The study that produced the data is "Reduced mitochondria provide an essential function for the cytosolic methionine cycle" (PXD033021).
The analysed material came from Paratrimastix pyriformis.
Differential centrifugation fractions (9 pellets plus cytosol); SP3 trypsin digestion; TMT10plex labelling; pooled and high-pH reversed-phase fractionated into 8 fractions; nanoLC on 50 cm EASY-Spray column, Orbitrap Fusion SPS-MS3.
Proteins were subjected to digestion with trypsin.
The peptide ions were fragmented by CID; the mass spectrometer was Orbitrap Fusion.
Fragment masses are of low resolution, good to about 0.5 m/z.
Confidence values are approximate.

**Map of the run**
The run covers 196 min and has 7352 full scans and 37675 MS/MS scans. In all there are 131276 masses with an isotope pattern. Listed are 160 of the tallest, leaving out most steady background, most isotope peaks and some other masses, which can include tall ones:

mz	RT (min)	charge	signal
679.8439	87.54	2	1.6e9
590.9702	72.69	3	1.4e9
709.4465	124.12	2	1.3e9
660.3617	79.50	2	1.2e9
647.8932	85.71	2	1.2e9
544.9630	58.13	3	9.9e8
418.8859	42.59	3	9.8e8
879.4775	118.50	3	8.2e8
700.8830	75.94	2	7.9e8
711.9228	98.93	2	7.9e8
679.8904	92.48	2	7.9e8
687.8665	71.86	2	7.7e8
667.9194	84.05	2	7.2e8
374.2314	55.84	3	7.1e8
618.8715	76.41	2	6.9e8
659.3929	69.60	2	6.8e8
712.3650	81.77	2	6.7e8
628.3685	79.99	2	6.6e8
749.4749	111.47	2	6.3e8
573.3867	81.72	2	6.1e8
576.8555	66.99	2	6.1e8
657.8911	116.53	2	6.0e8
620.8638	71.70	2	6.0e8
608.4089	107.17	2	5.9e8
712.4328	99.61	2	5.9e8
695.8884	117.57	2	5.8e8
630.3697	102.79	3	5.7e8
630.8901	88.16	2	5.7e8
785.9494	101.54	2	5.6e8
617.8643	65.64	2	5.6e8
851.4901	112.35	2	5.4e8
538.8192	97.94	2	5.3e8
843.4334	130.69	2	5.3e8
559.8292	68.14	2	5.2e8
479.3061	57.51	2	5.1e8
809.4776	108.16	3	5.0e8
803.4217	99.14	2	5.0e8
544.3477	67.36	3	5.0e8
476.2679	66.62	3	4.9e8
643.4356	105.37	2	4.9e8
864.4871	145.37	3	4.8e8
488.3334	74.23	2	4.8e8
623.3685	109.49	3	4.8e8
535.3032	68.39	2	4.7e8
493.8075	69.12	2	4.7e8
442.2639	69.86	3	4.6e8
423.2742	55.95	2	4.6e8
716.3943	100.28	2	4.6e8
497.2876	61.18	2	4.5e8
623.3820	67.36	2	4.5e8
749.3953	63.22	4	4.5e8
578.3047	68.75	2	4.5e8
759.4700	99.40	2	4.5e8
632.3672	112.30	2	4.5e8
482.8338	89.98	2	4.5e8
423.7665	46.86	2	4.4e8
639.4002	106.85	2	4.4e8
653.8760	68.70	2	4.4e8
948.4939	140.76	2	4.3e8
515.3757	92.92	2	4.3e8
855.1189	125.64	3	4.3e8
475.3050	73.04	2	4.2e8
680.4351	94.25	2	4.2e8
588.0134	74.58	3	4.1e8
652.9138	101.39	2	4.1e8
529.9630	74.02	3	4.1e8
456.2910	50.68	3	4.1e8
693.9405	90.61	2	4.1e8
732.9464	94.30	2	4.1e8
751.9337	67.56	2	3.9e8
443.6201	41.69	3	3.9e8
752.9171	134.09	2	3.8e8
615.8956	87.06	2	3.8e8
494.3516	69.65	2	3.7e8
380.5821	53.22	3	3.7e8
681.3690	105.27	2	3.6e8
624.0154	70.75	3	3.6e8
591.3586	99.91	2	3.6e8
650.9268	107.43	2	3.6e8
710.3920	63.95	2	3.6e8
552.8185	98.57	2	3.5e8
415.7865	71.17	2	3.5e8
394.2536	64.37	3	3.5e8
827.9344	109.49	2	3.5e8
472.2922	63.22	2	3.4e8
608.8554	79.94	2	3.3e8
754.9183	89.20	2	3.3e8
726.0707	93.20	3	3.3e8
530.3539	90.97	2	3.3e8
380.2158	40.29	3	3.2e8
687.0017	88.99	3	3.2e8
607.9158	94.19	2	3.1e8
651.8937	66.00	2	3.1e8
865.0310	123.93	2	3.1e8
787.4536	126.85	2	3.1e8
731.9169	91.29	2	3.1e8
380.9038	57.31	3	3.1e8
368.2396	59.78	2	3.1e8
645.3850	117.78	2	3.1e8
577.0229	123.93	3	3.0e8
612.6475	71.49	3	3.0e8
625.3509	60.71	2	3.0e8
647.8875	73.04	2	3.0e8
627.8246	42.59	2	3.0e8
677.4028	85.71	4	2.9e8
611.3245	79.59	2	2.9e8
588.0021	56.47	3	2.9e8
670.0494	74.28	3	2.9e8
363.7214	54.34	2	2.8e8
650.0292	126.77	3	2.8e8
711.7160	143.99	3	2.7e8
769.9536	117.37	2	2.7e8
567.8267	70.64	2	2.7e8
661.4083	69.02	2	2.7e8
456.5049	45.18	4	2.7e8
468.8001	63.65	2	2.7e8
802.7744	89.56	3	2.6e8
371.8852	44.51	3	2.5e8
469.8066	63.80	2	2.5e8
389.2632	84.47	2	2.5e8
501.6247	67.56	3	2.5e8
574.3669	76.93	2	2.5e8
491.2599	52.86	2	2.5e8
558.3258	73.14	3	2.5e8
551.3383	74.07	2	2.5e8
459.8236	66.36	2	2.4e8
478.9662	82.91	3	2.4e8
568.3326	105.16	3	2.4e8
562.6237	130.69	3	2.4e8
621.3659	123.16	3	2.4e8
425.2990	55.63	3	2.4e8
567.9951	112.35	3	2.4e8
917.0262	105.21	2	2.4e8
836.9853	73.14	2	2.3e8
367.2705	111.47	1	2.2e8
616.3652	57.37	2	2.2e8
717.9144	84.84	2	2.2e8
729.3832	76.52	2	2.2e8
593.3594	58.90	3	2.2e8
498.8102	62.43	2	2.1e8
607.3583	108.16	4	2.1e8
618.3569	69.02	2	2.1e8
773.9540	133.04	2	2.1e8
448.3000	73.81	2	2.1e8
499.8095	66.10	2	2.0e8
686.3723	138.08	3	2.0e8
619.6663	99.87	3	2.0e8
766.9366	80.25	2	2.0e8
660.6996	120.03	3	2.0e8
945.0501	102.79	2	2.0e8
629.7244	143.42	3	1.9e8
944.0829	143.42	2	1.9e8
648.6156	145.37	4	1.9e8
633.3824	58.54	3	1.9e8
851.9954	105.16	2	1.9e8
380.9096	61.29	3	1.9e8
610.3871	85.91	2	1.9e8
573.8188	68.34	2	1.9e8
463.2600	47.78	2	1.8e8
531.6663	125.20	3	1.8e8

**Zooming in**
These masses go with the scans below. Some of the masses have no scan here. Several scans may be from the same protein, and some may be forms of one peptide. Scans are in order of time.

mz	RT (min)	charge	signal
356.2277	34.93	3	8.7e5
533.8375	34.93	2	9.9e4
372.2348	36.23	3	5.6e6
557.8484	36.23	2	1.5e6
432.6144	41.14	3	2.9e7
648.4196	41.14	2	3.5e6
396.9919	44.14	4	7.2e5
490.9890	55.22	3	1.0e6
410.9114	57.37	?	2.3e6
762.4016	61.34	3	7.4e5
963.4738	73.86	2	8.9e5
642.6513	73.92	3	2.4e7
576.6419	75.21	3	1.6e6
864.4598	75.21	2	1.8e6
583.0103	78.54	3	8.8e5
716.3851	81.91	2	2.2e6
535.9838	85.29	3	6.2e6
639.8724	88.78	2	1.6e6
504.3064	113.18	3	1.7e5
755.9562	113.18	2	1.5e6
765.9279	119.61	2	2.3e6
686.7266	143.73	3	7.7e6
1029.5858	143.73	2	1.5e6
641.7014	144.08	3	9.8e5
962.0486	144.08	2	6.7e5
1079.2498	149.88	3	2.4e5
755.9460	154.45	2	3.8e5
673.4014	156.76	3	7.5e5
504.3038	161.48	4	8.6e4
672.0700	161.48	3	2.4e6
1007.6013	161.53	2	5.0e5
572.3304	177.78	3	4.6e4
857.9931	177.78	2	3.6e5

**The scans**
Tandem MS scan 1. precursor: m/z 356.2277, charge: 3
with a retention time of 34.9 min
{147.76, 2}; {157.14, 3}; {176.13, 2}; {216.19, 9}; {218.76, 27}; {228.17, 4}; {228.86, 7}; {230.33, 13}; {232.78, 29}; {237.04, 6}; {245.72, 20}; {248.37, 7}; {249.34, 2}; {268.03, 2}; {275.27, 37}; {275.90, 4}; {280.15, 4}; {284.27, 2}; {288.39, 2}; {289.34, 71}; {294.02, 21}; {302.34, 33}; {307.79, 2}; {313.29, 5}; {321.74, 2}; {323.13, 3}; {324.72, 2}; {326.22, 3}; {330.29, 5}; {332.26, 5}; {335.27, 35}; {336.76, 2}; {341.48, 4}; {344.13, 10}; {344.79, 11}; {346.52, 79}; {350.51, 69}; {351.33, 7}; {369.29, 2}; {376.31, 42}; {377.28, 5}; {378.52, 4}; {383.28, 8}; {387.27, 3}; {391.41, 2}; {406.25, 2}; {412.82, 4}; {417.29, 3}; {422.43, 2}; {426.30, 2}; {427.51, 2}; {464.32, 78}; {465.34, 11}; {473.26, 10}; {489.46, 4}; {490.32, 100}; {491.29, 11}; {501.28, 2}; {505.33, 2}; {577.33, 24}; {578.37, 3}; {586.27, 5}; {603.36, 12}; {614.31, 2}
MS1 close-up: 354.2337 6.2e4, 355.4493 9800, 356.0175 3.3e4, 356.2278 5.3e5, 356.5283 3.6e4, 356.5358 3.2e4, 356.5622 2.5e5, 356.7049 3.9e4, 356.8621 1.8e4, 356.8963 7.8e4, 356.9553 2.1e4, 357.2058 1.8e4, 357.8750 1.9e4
What each peak is: 490.32 = y2, 346.52 = b6++, 464.32 = b4, 289.34 = b5++, 350.51 = precursor-H2O+++, 376.31 = y1, 302.34 = y3++, 232.78 = b4++, 577.33 = b5, 294.02 = b2, 245.72 = y2++, 603.36 = y3, 465.34 = b4 13C, 491.29 = y2 13C, 473.26 = y2-NH3, 377.28 = y1 13C, 578.37 = b5 13C, 387.27 = y5++
Possible peptides:
  RHGLLNK(tmt) (95%)
From: 60S ribosomal protein L36 (PAPYR_3021, A0ABQ8UQQ6)

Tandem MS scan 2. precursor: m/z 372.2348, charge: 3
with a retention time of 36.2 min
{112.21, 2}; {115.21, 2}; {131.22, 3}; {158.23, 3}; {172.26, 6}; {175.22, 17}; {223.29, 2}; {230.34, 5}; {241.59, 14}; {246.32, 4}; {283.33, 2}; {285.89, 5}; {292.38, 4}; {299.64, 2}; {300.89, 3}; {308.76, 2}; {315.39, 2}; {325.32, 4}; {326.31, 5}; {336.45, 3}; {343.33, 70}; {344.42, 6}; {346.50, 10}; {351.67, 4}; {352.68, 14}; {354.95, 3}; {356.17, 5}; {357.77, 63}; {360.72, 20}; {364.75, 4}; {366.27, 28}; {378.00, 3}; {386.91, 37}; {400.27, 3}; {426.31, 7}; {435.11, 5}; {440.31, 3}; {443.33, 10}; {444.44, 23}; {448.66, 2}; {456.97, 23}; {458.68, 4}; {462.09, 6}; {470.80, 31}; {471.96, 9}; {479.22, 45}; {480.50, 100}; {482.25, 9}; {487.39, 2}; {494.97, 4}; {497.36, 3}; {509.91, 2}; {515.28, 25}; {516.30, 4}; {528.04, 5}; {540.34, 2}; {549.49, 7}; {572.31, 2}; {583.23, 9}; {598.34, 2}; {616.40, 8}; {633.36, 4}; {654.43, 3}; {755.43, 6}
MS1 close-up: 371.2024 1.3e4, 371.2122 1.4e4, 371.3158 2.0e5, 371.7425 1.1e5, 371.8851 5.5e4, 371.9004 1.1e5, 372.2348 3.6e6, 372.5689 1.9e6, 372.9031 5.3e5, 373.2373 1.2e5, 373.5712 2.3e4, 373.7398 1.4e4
What each peak is: 343.33 = y3 or b1, 386.91 = y7++ or b5++, 470.80 = b7++, 366.27 = precursor-H2O+++, 515.28 = b3, 444.44 = b2, 175.22 = y1, 616.40 = b4, 246.32 = y2, 516.30 = b3 13C, 336.45 = y6++, 497.36 = b3-H2O, 315.39 = a1, 487.39 = a3
Possible peptides:
  (tmt)-LTATRPAR (99%)
From: 60S ribosomal protein L36 (PAPYR_3021, A0ABQ8UQQ6)

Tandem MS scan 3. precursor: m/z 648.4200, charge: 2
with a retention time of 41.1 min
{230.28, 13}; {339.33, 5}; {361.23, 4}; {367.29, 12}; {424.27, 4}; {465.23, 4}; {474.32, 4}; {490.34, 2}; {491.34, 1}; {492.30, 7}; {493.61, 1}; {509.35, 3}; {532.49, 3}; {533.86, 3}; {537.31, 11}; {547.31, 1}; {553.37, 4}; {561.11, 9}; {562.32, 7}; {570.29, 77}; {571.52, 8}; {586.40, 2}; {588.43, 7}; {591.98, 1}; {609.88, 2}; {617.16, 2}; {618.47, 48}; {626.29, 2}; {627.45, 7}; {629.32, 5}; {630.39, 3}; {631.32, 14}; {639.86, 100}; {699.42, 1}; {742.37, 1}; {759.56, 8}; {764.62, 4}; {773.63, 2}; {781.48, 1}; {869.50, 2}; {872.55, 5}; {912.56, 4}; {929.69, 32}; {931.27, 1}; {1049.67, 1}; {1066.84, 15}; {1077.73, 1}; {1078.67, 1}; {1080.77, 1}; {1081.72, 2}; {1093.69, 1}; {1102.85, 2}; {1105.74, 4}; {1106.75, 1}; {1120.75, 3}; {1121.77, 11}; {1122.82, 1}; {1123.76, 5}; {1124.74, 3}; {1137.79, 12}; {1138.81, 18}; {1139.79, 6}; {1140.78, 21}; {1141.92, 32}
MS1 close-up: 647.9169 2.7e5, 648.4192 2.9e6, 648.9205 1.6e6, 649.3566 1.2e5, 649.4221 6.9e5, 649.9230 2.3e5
What each peak is: 639.86 = precursor-H2O++, 929.69 = y6, 367.29 = b1, 537.31 = b3, 1121.77 = b6, 759.56 = y4, 339.33 = a1, 872.55 = y5, 764.62 = b5, 912.56 = y6-NH3, 424.27 = b2, 509.35 = a3, 532.49 = y2, 1122.82 = b6 13C
Possible peptides:
  (tmt)-HGLLNK(tmt)R (95%)
From: 60S ribosomal protein L36 (PAPYR_3021, A0ABQ8UQQ6)

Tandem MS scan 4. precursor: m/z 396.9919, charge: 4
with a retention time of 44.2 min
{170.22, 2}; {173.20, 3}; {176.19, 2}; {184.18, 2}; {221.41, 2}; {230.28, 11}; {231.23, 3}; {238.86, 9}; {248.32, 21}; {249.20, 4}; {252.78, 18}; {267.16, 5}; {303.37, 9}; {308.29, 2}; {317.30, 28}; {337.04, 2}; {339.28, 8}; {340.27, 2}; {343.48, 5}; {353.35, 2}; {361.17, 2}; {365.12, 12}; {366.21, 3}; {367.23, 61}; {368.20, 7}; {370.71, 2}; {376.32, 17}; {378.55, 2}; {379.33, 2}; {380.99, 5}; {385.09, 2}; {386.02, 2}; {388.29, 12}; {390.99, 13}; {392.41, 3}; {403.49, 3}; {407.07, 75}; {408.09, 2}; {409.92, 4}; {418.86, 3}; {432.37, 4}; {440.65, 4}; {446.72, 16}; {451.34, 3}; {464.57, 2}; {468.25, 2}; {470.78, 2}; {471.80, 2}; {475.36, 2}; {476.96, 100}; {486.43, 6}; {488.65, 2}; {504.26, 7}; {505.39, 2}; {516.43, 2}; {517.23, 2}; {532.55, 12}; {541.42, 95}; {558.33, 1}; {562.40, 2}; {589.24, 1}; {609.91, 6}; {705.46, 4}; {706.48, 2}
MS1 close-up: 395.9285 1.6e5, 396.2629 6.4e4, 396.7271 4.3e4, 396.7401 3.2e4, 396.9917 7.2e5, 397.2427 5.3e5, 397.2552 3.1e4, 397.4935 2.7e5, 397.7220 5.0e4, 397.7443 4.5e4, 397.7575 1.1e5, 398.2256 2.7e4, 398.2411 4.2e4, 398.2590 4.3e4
What each peak is: no assignments
Possible peptides: no peptide assigned

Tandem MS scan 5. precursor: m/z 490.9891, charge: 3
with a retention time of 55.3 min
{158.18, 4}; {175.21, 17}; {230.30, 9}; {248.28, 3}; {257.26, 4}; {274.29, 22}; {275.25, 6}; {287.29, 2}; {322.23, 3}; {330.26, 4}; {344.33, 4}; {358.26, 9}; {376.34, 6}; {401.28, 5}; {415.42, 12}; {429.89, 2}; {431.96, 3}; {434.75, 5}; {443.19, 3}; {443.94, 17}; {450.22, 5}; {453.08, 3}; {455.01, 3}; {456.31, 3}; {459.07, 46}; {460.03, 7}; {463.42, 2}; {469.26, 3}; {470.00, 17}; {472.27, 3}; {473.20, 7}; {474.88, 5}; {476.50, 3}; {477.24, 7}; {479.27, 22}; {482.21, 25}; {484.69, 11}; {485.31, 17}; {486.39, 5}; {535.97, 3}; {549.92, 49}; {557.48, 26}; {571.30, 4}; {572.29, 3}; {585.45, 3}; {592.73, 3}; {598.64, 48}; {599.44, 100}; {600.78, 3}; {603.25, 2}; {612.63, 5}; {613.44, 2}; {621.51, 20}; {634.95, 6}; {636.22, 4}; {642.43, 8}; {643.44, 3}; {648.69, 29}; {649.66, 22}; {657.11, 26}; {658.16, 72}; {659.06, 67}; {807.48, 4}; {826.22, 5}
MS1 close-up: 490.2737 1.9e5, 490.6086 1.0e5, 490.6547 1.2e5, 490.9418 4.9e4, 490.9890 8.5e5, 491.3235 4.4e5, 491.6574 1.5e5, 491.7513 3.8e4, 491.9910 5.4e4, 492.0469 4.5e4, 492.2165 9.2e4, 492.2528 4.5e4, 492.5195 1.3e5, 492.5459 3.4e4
What each peak is: 599.44 = b8++, 549.92 = b7++, 557.48 = y8++, 274.29 = y2, 485.31 = precursor-H2O+++, 175.21 = y1, 358.26 = b2, 330.26 = a2
Possible peptides:
  (tmt)-AGVK(tmt)NVAVVR (80%)
  something else (20%)
From: Protein kinase domain-containing protein (PAPYR_8193, A0ABQ8UB73), if the peptide is right

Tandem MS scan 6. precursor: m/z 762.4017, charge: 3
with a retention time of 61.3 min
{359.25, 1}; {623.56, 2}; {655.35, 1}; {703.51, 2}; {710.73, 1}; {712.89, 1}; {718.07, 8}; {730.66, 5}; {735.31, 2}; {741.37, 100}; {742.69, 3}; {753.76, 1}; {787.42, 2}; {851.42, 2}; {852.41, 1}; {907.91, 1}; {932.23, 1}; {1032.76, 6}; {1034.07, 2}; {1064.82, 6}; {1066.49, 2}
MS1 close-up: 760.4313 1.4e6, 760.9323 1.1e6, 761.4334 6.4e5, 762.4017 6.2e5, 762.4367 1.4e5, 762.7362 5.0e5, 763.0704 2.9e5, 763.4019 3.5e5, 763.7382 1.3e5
What each peak is: 718.07 = b9++
Possible peptides:
  (tmt)-EIC(cam)AGSETK(tmt)PAC(cam)M(ox)K(tmt) (90%)
From: S1/P1 Nuclease (PAPYR_6817, A0ABQ8UEG6)

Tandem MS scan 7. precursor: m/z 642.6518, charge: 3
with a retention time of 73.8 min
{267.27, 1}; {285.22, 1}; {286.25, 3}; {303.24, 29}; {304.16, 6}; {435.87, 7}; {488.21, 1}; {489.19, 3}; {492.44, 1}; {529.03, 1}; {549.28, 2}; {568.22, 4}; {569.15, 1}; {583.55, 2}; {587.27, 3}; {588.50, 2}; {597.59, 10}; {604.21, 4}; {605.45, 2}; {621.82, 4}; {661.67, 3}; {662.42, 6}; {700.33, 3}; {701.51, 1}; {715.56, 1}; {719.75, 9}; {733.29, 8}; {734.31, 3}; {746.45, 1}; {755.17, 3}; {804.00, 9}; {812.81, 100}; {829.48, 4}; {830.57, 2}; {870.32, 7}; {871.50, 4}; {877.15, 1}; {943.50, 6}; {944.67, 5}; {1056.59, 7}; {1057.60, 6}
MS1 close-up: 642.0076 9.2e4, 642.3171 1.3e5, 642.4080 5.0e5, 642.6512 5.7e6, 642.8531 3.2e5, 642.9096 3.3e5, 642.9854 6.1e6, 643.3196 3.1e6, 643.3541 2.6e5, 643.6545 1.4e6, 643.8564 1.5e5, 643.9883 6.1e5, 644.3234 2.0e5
What each peak is: 812.81 = b12++, 303.24 = y2, 597.59 = b8++, 719.75 = y12++ or b10++, 733.29 = y6, 435.87 = y7++, 870.32 = y7, 1056.59 = b7, 943.50 = b6, 829.48 = b5, 871.50 = y7 13C, 604.21 = y5, 700.33 = b4, 489.19 = y4, 734.31 = y6 13C, 830.57 = b5 13C, 488.21 = b2, 701.51 = b4 13C
Possible peptides:
  (tmt)-EEVLENIHEDADQR (99%)
From: S1/P1 Nuclease (PAPYR_6817, A0ABQ8UEG6)

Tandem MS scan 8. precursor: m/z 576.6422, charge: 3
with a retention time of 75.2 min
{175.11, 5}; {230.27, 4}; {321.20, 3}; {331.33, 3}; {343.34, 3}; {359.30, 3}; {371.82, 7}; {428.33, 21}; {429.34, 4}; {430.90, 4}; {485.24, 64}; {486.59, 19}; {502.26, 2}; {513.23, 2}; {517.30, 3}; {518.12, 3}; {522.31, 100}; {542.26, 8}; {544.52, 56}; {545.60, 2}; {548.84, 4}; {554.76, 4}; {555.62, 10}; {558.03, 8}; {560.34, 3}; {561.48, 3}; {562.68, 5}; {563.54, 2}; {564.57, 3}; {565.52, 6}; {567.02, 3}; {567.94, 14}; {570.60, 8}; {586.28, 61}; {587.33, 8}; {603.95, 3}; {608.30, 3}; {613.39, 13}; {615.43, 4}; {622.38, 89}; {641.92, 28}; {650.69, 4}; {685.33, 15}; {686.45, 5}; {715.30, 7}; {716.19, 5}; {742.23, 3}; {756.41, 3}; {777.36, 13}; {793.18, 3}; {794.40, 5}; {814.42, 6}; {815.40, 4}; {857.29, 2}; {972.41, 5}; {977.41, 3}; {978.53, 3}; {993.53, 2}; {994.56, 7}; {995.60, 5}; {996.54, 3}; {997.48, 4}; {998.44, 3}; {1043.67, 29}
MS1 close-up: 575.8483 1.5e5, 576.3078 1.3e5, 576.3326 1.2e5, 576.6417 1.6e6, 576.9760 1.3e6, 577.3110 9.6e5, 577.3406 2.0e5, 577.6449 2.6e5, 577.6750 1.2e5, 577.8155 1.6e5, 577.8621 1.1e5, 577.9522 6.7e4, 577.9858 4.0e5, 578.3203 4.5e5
What each peak is: 522.31 = b8++, 622.38 = b10++, 485.24 = y5, 586.28 = y6, 1043.67 = b8, 641.92 = b11-H2O++ or y13-NH3++, 428.33 = y4, 486.59 = b7++, 685.33 = y7, 613.39 = b4, 777.36 = b14++, 587.33 = y6 13C, 558.03 = y11++, 542.26 = b3, 175.11 = y1, 972.41 = b7, 686.45 = y7 13C, 343.34 = y7++, 756.41 = y8
Possible peptides:
  (tmt)-QALAEDDAVTGPGVR (99%)
From: Fibronectin type-III domain-containing protein (PAPYR_11117, A0ABQ8U8D3)

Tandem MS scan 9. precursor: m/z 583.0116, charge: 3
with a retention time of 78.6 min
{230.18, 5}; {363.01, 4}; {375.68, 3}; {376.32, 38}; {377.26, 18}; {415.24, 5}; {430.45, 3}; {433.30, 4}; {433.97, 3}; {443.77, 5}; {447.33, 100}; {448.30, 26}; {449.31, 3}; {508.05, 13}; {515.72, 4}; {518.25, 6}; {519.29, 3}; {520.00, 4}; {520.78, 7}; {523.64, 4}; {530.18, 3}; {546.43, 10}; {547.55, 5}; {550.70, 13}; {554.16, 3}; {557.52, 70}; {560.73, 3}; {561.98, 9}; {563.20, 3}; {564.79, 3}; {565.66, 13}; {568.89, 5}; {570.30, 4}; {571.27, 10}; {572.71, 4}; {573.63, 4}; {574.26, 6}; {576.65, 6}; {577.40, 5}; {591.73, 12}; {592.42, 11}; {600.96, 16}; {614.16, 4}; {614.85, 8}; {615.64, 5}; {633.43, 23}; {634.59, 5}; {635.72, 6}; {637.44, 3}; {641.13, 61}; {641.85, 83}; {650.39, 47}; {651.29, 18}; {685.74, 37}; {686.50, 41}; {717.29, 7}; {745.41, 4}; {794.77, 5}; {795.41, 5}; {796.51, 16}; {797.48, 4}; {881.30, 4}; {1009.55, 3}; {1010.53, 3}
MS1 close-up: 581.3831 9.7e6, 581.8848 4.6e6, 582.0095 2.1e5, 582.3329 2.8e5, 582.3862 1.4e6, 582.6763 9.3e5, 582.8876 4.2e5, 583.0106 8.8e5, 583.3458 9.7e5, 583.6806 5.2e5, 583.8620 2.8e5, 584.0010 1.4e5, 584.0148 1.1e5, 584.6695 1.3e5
What each peak is: 447.33 = y2, 557.52 = b8++, 650.39 = b10++, 376.32 = y1, 685.74 = b11++, 448.30 = y2 13C, 633.43 = y4, 600.96 = b9++, 508.05 = b7++, 591.73 = b9-H2O++, 546.43 = y3, 571.27 = b3-NH3 or y9-H2O++, 634.59 = y4 13C, 570.30 = b3-H2O
Possible peptides:
  (tmt)-TQEQLGQVSVAK(tmt) with an M+1 precursor (99%)
From: Uncharacterized protein (PAPYR_341, A0ABQ8UZ97)

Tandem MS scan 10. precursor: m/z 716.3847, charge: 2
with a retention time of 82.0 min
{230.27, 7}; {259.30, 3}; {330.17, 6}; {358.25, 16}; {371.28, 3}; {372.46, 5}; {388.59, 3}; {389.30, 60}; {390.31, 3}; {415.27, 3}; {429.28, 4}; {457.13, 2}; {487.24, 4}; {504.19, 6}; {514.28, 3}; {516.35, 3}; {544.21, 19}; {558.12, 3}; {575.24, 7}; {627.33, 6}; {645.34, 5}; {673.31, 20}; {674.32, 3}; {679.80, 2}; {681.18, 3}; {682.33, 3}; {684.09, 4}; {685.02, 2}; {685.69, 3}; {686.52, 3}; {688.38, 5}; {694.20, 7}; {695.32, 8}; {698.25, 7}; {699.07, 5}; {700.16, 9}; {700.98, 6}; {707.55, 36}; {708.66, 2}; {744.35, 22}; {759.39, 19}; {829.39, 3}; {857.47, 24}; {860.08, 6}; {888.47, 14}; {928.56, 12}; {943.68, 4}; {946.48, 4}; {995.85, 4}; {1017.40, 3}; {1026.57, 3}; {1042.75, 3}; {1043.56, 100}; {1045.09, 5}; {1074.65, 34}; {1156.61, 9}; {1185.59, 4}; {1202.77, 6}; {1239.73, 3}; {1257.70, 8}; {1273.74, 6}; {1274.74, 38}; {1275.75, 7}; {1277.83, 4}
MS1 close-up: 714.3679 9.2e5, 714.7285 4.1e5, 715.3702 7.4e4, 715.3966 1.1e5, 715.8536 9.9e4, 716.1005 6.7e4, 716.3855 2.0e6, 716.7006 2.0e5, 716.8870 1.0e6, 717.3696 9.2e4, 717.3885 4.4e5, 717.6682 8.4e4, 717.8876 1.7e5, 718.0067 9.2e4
What each peak is: 1043.56 = b8, 389.30 = y3, 707.55 = precursor-H2O++, 1074.65 = y10, 857.47 = b6, 744.35 = b5, 673.31 = b4, 759.39 = y7, 544.21 = b3, 358.25 = b1, 888.47 = y8, 928.56 = b7, 1156.61 = b9, 1257.70 = b10, 575.24 = y5, 330.17 = a1, 504.19 = y4, 688.38 = y6, 645.34 = a4, 487.24 = y4-NH3, 1239.73 = b10-H2O, 390.31 = y3 13C, 415.27 = b2, 674.32 = b4 13C, 516.35 = a3, 1026.57 = b8-NH3
Possible peptides:
  (tmt)-QGEEAIADLTR (99%)
From: Uncharacterized protein (PAPYR_341, A0ABQ8UZ97)

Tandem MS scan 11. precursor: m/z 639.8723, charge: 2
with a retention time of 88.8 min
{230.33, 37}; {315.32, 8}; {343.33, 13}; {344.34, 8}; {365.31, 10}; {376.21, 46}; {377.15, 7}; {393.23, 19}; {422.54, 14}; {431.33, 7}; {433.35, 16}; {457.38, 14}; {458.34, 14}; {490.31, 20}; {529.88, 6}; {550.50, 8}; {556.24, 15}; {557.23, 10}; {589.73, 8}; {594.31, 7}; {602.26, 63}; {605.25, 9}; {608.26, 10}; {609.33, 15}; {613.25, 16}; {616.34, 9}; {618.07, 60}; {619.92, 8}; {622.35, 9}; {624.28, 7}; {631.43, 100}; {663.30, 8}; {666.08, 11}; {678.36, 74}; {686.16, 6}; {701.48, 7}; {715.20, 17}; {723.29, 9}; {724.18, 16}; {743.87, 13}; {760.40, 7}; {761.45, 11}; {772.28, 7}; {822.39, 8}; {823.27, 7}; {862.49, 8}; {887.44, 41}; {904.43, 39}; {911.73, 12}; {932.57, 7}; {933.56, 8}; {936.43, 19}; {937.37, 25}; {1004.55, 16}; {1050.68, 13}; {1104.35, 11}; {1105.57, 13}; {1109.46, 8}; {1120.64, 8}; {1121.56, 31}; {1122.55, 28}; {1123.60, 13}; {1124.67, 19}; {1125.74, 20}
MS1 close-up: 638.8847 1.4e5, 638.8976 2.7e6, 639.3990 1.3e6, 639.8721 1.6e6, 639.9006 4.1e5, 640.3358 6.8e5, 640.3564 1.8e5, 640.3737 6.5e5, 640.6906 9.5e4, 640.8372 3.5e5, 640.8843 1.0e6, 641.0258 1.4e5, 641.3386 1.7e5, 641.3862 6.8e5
What each peak is: 936.43 = y9, 613.25 = b4, 556.24 = b3, 457.38 = b2, 343.33 = b1, 666.08 = y6, 723.29 = y7, 315.32 = a1, 822.39 = y8, 760.40 = b5, 932.57 = b7
Possible peptides:
  (tmt)-LNVGFTAATR (99%)
From: Uncharacterized protein (PAPYR_6590, A0ABQ8UEW2)

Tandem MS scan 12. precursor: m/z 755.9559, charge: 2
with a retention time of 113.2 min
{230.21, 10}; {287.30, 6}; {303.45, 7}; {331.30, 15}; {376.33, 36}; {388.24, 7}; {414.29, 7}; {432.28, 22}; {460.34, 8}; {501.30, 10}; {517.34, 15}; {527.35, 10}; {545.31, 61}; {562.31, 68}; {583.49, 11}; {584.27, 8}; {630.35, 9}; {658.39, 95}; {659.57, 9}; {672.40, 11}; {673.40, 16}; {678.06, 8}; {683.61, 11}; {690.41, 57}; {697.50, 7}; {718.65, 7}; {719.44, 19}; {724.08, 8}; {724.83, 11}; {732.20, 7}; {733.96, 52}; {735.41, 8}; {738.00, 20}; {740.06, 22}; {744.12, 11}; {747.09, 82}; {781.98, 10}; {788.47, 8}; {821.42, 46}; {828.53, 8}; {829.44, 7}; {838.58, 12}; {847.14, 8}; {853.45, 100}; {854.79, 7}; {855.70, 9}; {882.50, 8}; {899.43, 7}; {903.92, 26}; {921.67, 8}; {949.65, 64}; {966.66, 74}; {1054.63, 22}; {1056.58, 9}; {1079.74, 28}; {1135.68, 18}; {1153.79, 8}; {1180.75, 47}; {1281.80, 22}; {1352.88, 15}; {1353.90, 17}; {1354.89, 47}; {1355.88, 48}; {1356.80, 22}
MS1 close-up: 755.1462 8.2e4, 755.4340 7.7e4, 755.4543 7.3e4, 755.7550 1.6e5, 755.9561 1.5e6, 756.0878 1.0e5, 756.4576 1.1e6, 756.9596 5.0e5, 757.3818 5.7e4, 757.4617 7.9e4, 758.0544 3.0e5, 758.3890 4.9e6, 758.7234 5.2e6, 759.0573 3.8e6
What each peak is: 853.45 = y4, 658.39 = b4, 747.09 = precursor-H2O++, 966.66 = y5, 562.31 = y2, 949.65 = b6, 545.31 = b3, 690.41 = y3, 1180.75 = y7, 821.42 = b5, 376.33 = y1, 1079.74 = y6, 432.28 = b2, 1135.68 = b7, 673.40 = y3-NH3, 331.30 = b1, 517.34 = a3, 672.40 = y3-H2O, 527.35 = b3-H2O, 659.57 = b4 13C, 921.67 = a6, 303.45 = a1, 414.29 = b2-H2O
Possible peptides:
  (tmt)-TTLLYQWK(tmt) (99%)
From: ADP-ribosylation factor 4 (PAPYR_323, A0ABQ8V0A8)

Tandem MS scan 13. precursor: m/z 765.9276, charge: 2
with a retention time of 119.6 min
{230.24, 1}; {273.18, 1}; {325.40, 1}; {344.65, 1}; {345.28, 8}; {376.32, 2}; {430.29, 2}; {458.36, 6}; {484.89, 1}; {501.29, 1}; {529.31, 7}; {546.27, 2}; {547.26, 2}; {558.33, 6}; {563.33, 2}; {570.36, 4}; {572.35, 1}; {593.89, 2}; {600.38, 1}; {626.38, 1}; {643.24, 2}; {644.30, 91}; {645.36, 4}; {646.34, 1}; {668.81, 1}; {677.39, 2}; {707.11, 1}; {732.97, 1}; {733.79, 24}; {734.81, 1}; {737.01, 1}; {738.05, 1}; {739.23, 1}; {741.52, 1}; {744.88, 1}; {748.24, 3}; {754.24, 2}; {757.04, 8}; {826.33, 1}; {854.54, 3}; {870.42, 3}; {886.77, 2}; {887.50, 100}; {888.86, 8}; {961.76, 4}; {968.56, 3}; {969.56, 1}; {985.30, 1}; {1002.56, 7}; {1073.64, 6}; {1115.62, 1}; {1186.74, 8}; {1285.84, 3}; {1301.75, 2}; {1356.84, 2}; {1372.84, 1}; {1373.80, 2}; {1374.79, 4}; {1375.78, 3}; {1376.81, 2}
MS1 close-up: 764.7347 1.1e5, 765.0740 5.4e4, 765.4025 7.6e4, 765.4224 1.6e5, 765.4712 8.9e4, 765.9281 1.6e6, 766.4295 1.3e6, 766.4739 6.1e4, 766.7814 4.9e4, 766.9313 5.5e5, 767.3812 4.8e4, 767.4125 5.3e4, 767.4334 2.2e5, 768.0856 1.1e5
What each peak is: 887.50 = y8, 644.30 = b4, 345.28 = b1 or y3, 757.04 = precursor-H2O++, 529.31 = b3, 1002.56 = y9, 1073.64 = y10, 458.36 = b2, 645.36 = b4 13C, 968.56 = b7, 854.54 = b6, 1285.84 = b10, 1356.84 = b11, 430.29 = a2, 546.27 = y5-NH3, 1115.62 = b8, 969.56 = b7 13C
Possible peptides:
  (tmt)-DLADPINFAVAR (99%)
From: ADP-ribosylation factor 4 (PAPYR_323, A0ABQ8V0A8)

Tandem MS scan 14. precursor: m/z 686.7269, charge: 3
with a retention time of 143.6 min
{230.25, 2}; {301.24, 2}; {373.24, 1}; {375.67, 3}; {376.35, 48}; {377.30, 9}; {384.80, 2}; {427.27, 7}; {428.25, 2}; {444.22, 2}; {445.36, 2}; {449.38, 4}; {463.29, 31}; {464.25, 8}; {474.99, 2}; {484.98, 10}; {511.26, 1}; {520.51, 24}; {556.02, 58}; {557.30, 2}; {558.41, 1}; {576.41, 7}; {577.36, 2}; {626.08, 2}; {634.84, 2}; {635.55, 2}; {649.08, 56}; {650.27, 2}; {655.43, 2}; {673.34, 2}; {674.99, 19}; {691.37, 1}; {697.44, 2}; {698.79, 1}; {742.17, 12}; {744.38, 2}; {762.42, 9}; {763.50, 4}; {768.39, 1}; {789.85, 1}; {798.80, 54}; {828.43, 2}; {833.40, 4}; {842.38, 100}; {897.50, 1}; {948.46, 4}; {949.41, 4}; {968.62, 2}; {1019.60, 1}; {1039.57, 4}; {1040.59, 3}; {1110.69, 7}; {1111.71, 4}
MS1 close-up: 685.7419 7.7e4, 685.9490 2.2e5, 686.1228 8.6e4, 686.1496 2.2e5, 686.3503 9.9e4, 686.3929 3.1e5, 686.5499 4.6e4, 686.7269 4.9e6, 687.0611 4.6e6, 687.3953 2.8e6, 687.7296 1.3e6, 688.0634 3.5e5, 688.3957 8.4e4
What each peak is: 842.38 = b15++, 556.02 = b10++, 649.08 = b11++, 798.80 = b14++, 376.35 = y1, 463.29 = y2, 520.51 = b9++, 742.17 = b13++, 484.98 = b8++, 762.42 = y5, 377.30 = y1 13C, 464.25 = y2 13C, 576.41 = y3, 1110.69 = b10, 1111.71 = b10 13C, 948.46 = y6, 1039.57 = b9, 763.50 = y5 13C, 1040.59 = b9 13C, 301.24 = b1, 577.36 = y3 13C
Possible peptides:
  (tmt)-APLSVAEAAAWADLSK(tmt) (99%)
From: S1/P1 Nuclease (PAPYR_6817, A0ABQ8UEG6)

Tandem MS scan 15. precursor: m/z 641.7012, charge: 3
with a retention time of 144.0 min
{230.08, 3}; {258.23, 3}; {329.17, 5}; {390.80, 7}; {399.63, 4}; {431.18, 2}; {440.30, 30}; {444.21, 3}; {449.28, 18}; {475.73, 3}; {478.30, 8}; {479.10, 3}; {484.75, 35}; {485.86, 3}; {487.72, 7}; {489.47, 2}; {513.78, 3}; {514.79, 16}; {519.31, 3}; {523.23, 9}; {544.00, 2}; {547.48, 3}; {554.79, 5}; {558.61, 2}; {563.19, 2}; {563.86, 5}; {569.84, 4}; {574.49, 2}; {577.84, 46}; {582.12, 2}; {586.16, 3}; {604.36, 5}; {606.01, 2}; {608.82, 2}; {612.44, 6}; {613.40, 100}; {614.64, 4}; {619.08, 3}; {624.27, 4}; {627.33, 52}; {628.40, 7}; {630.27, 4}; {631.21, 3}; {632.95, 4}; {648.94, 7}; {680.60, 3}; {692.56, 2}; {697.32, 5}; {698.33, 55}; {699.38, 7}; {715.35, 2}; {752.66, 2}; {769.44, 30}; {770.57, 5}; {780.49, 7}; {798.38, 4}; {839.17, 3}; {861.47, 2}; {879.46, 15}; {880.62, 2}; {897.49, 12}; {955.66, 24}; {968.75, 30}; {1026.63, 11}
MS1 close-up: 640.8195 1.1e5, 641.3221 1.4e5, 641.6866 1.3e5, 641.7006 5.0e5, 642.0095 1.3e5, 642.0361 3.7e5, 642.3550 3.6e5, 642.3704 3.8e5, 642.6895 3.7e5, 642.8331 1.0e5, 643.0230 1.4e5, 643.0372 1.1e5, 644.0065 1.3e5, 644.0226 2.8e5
What each peak is: 613.40 = b10++, 698.33 = y6, 627.33 = y5, 577.84 = b9++, 484.75 = b8++, 769.44 = y7, 968.75 = b8, 955.66 = y8, 449.28 = b7++, 879.46 = b7-H2O, 897.49 = b7, 1026.63 = y9, 523.23 = b3-H2O, 478.30 = y8++, 699.38 = y6 13C, 628.40 = y5 13C, 648.94 = b11++, 780.49 = b6-H2O, 329.17 = b1, 770.57 = y7 13C, 798.38 = b6, 513.78 = y9++, 444.21 = b2, 880.62 = b7-H2O 13C
Possible peptides:
  (tmt)-VDPVGTVAWAAPEILR (99%)
From: Mitogen-activated protein kinase (PAPYR_5481, A0ABQ8UPU1)

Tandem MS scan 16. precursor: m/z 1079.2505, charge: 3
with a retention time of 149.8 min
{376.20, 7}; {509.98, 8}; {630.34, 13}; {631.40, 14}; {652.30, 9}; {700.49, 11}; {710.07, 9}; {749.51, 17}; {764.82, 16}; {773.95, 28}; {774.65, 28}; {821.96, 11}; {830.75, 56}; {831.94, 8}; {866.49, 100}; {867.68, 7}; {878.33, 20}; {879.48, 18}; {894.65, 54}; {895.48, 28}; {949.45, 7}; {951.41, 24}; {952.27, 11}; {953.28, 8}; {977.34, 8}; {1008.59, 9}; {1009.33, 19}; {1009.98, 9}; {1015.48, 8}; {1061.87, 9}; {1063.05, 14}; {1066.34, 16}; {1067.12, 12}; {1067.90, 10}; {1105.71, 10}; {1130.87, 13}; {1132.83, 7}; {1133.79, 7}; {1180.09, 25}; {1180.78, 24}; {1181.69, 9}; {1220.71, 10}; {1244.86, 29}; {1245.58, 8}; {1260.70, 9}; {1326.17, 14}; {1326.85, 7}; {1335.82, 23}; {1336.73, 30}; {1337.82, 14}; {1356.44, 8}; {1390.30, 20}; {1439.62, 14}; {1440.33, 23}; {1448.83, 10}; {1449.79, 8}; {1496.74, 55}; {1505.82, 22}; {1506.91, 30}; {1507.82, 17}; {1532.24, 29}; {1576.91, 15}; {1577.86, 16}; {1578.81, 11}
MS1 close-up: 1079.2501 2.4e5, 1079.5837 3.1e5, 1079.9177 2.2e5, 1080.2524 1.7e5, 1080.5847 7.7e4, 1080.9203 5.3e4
What each peak is: 866.49 = b14++, 830.75 = b13++, 894.65 = b15++, 773.95 = b12++, 1180.09 = b20++, 951.41 = b16++ or y17-H2O++, 1335.82 = y11, 1505.82 = y13, 749.51 = y6 or b4, 1577.86 = y14 13C, 1066.34 = b18++, 1576.91 = y14, 1439.62 = b24++, 1326.17 = b22++, 630.34 = b9++, 1448.83 = y12, 1105.71 = y9, 1220.71 = y10, 652.30 = b3, 1008.59 = b17++, 1449.79 = y12 13C, 509.98 = b7++
Possible peptides:
  (tmt)-VHWPVVALQGTELAGLDDQVEYQVLAR (99%)
From: Fibronectin type-III domain-containing protein (PAPYR_11117, A0ABQ8U8D3)

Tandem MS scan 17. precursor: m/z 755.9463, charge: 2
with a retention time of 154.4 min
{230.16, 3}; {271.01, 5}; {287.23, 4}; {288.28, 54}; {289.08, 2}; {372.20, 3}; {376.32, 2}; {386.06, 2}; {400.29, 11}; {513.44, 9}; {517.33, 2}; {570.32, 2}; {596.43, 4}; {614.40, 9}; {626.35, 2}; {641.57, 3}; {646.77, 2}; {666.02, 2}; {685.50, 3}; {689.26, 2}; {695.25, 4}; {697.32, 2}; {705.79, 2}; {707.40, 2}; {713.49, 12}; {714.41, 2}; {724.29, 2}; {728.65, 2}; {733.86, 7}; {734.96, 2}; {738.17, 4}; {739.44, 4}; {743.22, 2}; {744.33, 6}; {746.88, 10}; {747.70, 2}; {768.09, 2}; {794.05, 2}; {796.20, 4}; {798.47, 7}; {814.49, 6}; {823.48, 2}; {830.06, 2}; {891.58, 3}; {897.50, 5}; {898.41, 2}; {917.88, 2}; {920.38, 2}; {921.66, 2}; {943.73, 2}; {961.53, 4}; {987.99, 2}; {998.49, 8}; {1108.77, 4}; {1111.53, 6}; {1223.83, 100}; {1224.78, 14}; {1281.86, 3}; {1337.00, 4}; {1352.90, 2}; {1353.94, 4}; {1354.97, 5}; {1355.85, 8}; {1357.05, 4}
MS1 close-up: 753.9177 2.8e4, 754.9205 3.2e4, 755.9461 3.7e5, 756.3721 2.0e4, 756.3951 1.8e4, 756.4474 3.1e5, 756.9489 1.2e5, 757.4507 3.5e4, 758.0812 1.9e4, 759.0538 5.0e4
What each peak is: 1223.83 = b9, 288.28 = y2, 713.49 = b5, 400.29 = b2, 746.88 = precursor-H2O++, 513.44 = b3, 614.40 = b4, 998.49 = y8, 798.47 = y6, 814.49 = b6, 1111.53 = y9, 897.50 = y7, 961.53 = b7, 596.43 = b4-H2O, 1108.77 = b8, 287.23 = b1, 372.20 = a2, 685.50 = a5, 714.41 = b5 13C, 898.41 = y7 13C
Possible peptides:
  (tmt)-GLLTVTFFDLR (99%)
From: Meiosis protein mei2 (PAPYR_10894, A0ABQ8U8T1)

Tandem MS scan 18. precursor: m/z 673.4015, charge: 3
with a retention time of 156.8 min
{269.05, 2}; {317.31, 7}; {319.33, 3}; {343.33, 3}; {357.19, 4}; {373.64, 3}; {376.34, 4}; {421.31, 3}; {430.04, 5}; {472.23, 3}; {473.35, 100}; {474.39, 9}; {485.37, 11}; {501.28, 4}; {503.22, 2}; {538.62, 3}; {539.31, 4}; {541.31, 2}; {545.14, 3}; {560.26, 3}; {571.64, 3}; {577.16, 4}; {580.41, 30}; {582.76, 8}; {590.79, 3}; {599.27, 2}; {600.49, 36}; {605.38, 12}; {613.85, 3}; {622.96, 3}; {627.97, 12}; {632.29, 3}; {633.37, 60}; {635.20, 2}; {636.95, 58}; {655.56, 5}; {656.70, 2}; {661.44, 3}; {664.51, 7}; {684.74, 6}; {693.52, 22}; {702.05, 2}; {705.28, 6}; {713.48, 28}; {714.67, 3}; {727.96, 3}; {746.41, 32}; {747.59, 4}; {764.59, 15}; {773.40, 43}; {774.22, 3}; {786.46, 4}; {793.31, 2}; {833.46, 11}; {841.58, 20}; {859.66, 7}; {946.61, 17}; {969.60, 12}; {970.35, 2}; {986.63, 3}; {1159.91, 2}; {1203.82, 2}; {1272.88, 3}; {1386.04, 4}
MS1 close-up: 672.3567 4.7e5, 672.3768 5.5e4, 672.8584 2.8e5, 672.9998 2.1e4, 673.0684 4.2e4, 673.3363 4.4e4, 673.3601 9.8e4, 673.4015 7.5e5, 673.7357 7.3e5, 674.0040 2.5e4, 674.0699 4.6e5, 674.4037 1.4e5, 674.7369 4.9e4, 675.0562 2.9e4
What each peak is: 473.35 = y2, 633.37 = y3, 636.95 = b9++, 773.40 = b11++, 600.49 = b4, 746.41 = y4, 580.41 = b8++, 713.48 = b5, 693.52 = b10++, 841.58 = b6, 764.59 = b11-H2O++, 627.97 = b9-H2O++, 969.60 = b7, 485.37 = b7++, 474.39 = y2 13C, 317.31 = y3++, 859.66 = y5, 747.59 = y4 13C, 376.34 = y1, 501.28 = b3, 421.31 = b6++, 343.33 = b1, 1272.88 = b9, 714.67 = b5 13C
Possible peptides:
  (tmt)-LSAVLQQW(kyn)LLC(cam)PK(tmt) (90%)
From: S1/P1 Nuclease (PAPYR_6817, A0ABQ8UEG6)

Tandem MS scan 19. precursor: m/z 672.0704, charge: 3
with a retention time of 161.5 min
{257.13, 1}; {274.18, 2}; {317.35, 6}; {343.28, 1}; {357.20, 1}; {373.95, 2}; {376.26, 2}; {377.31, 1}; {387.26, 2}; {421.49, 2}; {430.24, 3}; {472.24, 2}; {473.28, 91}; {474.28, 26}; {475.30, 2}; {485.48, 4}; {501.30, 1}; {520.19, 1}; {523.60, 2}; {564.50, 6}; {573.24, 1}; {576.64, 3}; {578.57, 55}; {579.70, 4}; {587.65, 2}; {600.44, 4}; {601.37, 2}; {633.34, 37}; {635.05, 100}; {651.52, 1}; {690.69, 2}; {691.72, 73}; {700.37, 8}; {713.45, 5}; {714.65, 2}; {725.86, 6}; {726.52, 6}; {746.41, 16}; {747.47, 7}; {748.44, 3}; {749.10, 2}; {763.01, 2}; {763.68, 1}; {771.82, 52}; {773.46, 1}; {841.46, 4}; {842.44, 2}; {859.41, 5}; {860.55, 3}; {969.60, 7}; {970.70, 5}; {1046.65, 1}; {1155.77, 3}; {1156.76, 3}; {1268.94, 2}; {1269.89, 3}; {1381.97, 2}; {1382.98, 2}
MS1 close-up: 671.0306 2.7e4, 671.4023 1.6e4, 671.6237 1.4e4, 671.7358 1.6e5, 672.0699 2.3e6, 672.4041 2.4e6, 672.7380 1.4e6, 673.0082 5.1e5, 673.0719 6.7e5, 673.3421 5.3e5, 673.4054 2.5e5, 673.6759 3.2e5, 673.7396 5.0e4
Against scan 18, this peptide measures about 3.99 Da lighter. Recurring here: scan 18's b7, b7++, y1, y2, y3, y3++, y4 and y5. Moved by the same mass, divided by the ion's charge: that scan's b8++ to 578.57, b9++ to 635.05, b10++ to 691.72, b11++ to 771.82.
What each peak is: 635.05 = b9++, 473.28 = y2, 691.72 = b10++, 578.57 = b8++, 771.82 = b11++, 633.34 = y3, 474.28 = y2 13C, 746.41 = y4, 969.60 = b7, 747.47 = y4 13C, 317.35 = y3++, 970.70 = b7 13C, 859.41 = y5, 713.45 = b5, 485.48 = b7++, 600.44 = b4, 1155.77 = b8, 1156.76 = b8 13C, 430.24 = b2, 860.55 = y5 13C, 376.26 = y1, 714.65 = b5 13C, 601.37 = b4 13C, 501.30 = b3
Possible peptides:
  (tmt)-LSAVLQQWLLC(cam)PK(tmt) (99%)
From: S1/P1 Nuclease (PAPYR_6817, A0ABQ8UEG6)

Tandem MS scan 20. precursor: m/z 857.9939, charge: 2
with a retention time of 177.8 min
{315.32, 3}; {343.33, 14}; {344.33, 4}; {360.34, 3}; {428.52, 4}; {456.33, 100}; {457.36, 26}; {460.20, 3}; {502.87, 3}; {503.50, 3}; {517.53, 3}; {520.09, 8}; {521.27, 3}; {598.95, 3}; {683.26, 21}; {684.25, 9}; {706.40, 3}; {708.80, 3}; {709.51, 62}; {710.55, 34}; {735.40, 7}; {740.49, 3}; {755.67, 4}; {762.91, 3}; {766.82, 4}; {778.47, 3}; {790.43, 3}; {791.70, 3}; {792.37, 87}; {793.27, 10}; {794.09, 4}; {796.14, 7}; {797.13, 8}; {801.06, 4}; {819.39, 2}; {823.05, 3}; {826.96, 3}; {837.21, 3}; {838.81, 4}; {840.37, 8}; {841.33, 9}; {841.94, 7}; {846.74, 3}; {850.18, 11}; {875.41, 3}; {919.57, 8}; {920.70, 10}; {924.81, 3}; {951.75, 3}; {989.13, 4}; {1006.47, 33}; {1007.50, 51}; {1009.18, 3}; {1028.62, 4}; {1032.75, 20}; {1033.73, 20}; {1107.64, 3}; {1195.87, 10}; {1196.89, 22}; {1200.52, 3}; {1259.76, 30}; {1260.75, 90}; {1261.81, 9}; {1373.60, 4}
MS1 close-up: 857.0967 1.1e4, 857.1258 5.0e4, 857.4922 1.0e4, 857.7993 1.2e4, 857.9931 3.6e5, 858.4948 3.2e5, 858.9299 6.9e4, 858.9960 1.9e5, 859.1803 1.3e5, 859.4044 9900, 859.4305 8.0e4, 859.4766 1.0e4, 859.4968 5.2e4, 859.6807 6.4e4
What each peak is: 456.33 = b2, 709.51 = b5, 710.55 = b5 13C, 1006.47 = y8, 1259.76 = y11, 457.36 = b2 13C, 683.26 = y5, 1032.75 = b8, 343.33 = b1, 1195.87 = b9, 684.25 = y5 13C, 520.09 = y4, 919.57 = b7, 428.52 = a2, 315.32 = a1, 521.27 = y4 13C, 360.34 = y3
Possible peptides:
  (tmt)-LIPGVPLLYC(cam)NLN (99%)
From: rRNA-processing protein PIN domain protein (PAPYR_10415, A0ABQ8UBQ0)

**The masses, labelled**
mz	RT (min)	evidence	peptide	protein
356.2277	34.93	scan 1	RHGLLNK(tmt)	60S ribosomal protein L36 (A0ABQ8UQQ6)
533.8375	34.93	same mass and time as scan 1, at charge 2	RHGLLNK(tmt)	60S ribosomal protein L36 (A0ABQ8UQQ6)
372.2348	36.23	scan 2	(tmt)-LTATRPAR	60S ribosomal protein L36 (A0ABQ8UQQ6)
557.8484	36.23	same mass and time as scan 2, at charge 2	(tmt)-LTATRPAR	60S ribosomal protein L36 (A0ABQ8UQQ6)
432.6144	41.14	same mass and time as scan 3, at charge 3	(tmt)-HGLLNK(tmt)R	60S ribosomal protein L36 (A0ABQ8UQQ6)
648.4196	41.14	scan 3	(tmt)-HGLLNK(tmt)R	60S ribosomal protein L36 (A0ABQ8UQQ6)
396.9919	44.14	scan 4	no label	-
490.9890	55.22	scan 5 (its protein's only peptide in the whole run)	(tmt)-AGVK(tmt)NVAVVR (uncertain)	Protein kinase domain-containing protein (A0ABQ8UB73), if the peptide is right (rests on one peptide)
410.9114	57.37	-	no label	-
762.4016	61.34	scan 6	(tmt)-EIC(cam)AGSETK(tmt)PAC(cam)M(ox)K(tmt)	S1/P1 Nuclease (A0ABQ8UEG6)
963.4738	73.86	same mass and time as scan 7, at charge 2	(tmt)-EEVLENIHEDADQR	S1/P1 Nuclease (A0ABQ8UEG6)
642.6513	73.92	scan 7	(tmt)-EEVLENIHEDADQR	S1/P1 Nuclease (A0ABQ8UEG6)
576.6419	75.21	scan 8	(tmt)-QALAEDDAVTGPGVR	Fibronectin type-III domain-containing protein (A0ABQ8U8D3)
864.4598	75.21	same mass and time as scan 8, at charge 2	(tmt)-QALAEDDAVTGPGVR	Fibronectin type-III domain-containing protein (A0ABQ8U8D3)
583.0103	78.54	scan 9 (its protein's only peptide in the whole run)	(tmt)-TQEQLGQVSVAK(tmt) with an M+1 precursor	Uncharacterized protein (A0ABQ8UZ97) (rests on one peptide)
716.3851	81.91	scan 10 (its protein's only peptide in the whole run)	(tmt)-QGEEAIADLTR	Uncharacterized protein (A0ABQ8UZ97) (rests on one peptide)
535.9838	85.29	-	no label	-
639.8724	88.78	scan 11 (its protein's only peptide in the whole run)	(tmt)-LNVGFTAATR	Uncharacterized protein (A0ABQ8UEW2) (rests on one peptide)
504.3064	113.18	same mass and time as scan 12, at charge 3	(tmt)-TTLLYQWK(tmt)	ADP-ribosylation factor 4 (A0ABQ8V0A8)
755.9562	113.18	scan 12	(tmt)-TTLLYQWK(tmt)	ADP-ribosylation factor 4 (A0ABQ8V0A8)
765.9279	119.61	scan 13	(tmt)-DLADPINFAVAR	ADP-ribosylation factor 4 (A0ABQ8V0A8)
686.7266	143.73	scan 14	(tmt)-APLSVAEAAAWADLSK(tmt)	S1/P1 Nuclease (A0ABQ8UEG6)
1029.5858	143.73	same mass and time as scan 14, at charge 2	(tmt)-APLSVAEAAAWADLSK(tmt)	S1/P1 Nuclease (A0ABQ8UEG6)
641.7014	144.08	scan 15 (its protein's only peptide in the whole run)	(tmt)-VDPVGTVAWAAPEILR	Mitogen-activated protein kinase (A0ABQ8UPU1) (rests on one peptide)
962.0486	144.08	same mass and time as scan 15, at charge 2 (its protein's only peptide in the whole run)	(tmt)-VDPVGTVAWAAPEILR	Mitogen-activated protein kinase (A0ABQ8UPU1) (rests on one peptide)
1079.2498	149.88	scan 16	(tmt)-VHWPVVALQGTELAGLDDQVEYQVLAR	Fibronectin type-III domain-containing protein (A0ABQ8U8D3)
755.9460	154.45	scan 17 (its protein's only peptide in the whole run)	(tmt)-GLLTVTFFDLR	Meiosis protein mei2 (A0ABQ8U8T1) (rests on one peptide)
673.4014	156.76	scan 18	(tmt)-LSAVLQQW(kyn)LLC(cam)PK(tmt)	S1/P1 Nuclease (A0ABQ8UEG6)
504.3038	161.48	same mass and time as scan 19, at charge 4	(tmt)-LSAVLQQWLLC(cam)PK(tmt)	S1/P1 Nuclease (A0ABQ8UEG6)
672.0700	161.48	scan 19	(tmt)-LSAVLQQWLLC(cam)PK(tmt)	S1/P1 Nuclease (A0ABQ8UEG6)
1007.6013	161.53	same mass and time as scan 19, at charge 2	(tmt)-LSAVLQQWLLC(cam)PK(tmt)	S1/P1 Nuclease (A0ABQ8UEG6)
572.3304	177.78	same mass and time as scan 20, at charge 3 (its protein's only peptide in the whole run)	(tmt)-LIPGVPLLYC(cam)NLN	rRNA-processing protein PIN domain protein (A0ABQ8UBQ0) (rests on one peptide)
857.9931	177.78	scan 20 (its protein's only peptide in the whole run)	(tmt)-LIPGVPLLYC(cam)NLN	rRNA-processing protein PIN domain protein (A0ABQ8UBQ0) (rests on one peptide)

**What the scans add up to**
- Scans 1, 2 and 3: 3 peptides of 60S ribosomal protein L36 (PAPYR_3021, A0ABQ8UQQ6). These scans cover residues 13-28 of its 100 residues.
- Scans 6, 7, 14, 18 and 19: 4 peptides of S1/P1 Nuclease (PAPYR_6817, A0ABQ8UEG6). These scans cover residues 54-69, 93-106, 196-209 and 288-300 of its 387 residues.
- Scans 8 and 16: 2 peptides of Fibronectin type-III domain-containing protein (PAPYR_11117, A0ABQ8U8D3). These scans cover residues 21-47 and 488-502 of its 2210 residues.
- Scans 9 and 10: 2 peptides of Uncharacterized protein (PAPYR_341, A0ABQ8UZ97). These scans cover residues 262-273 and 782-792 of its 1554 residues.
- Scans 12 and 13: 2 peptides of ADP-ribosylation factor 4 (PAPYR_323, A0ABQ8V0A8). These scans cover residues 125-132 and 234-245 of its 396 residues.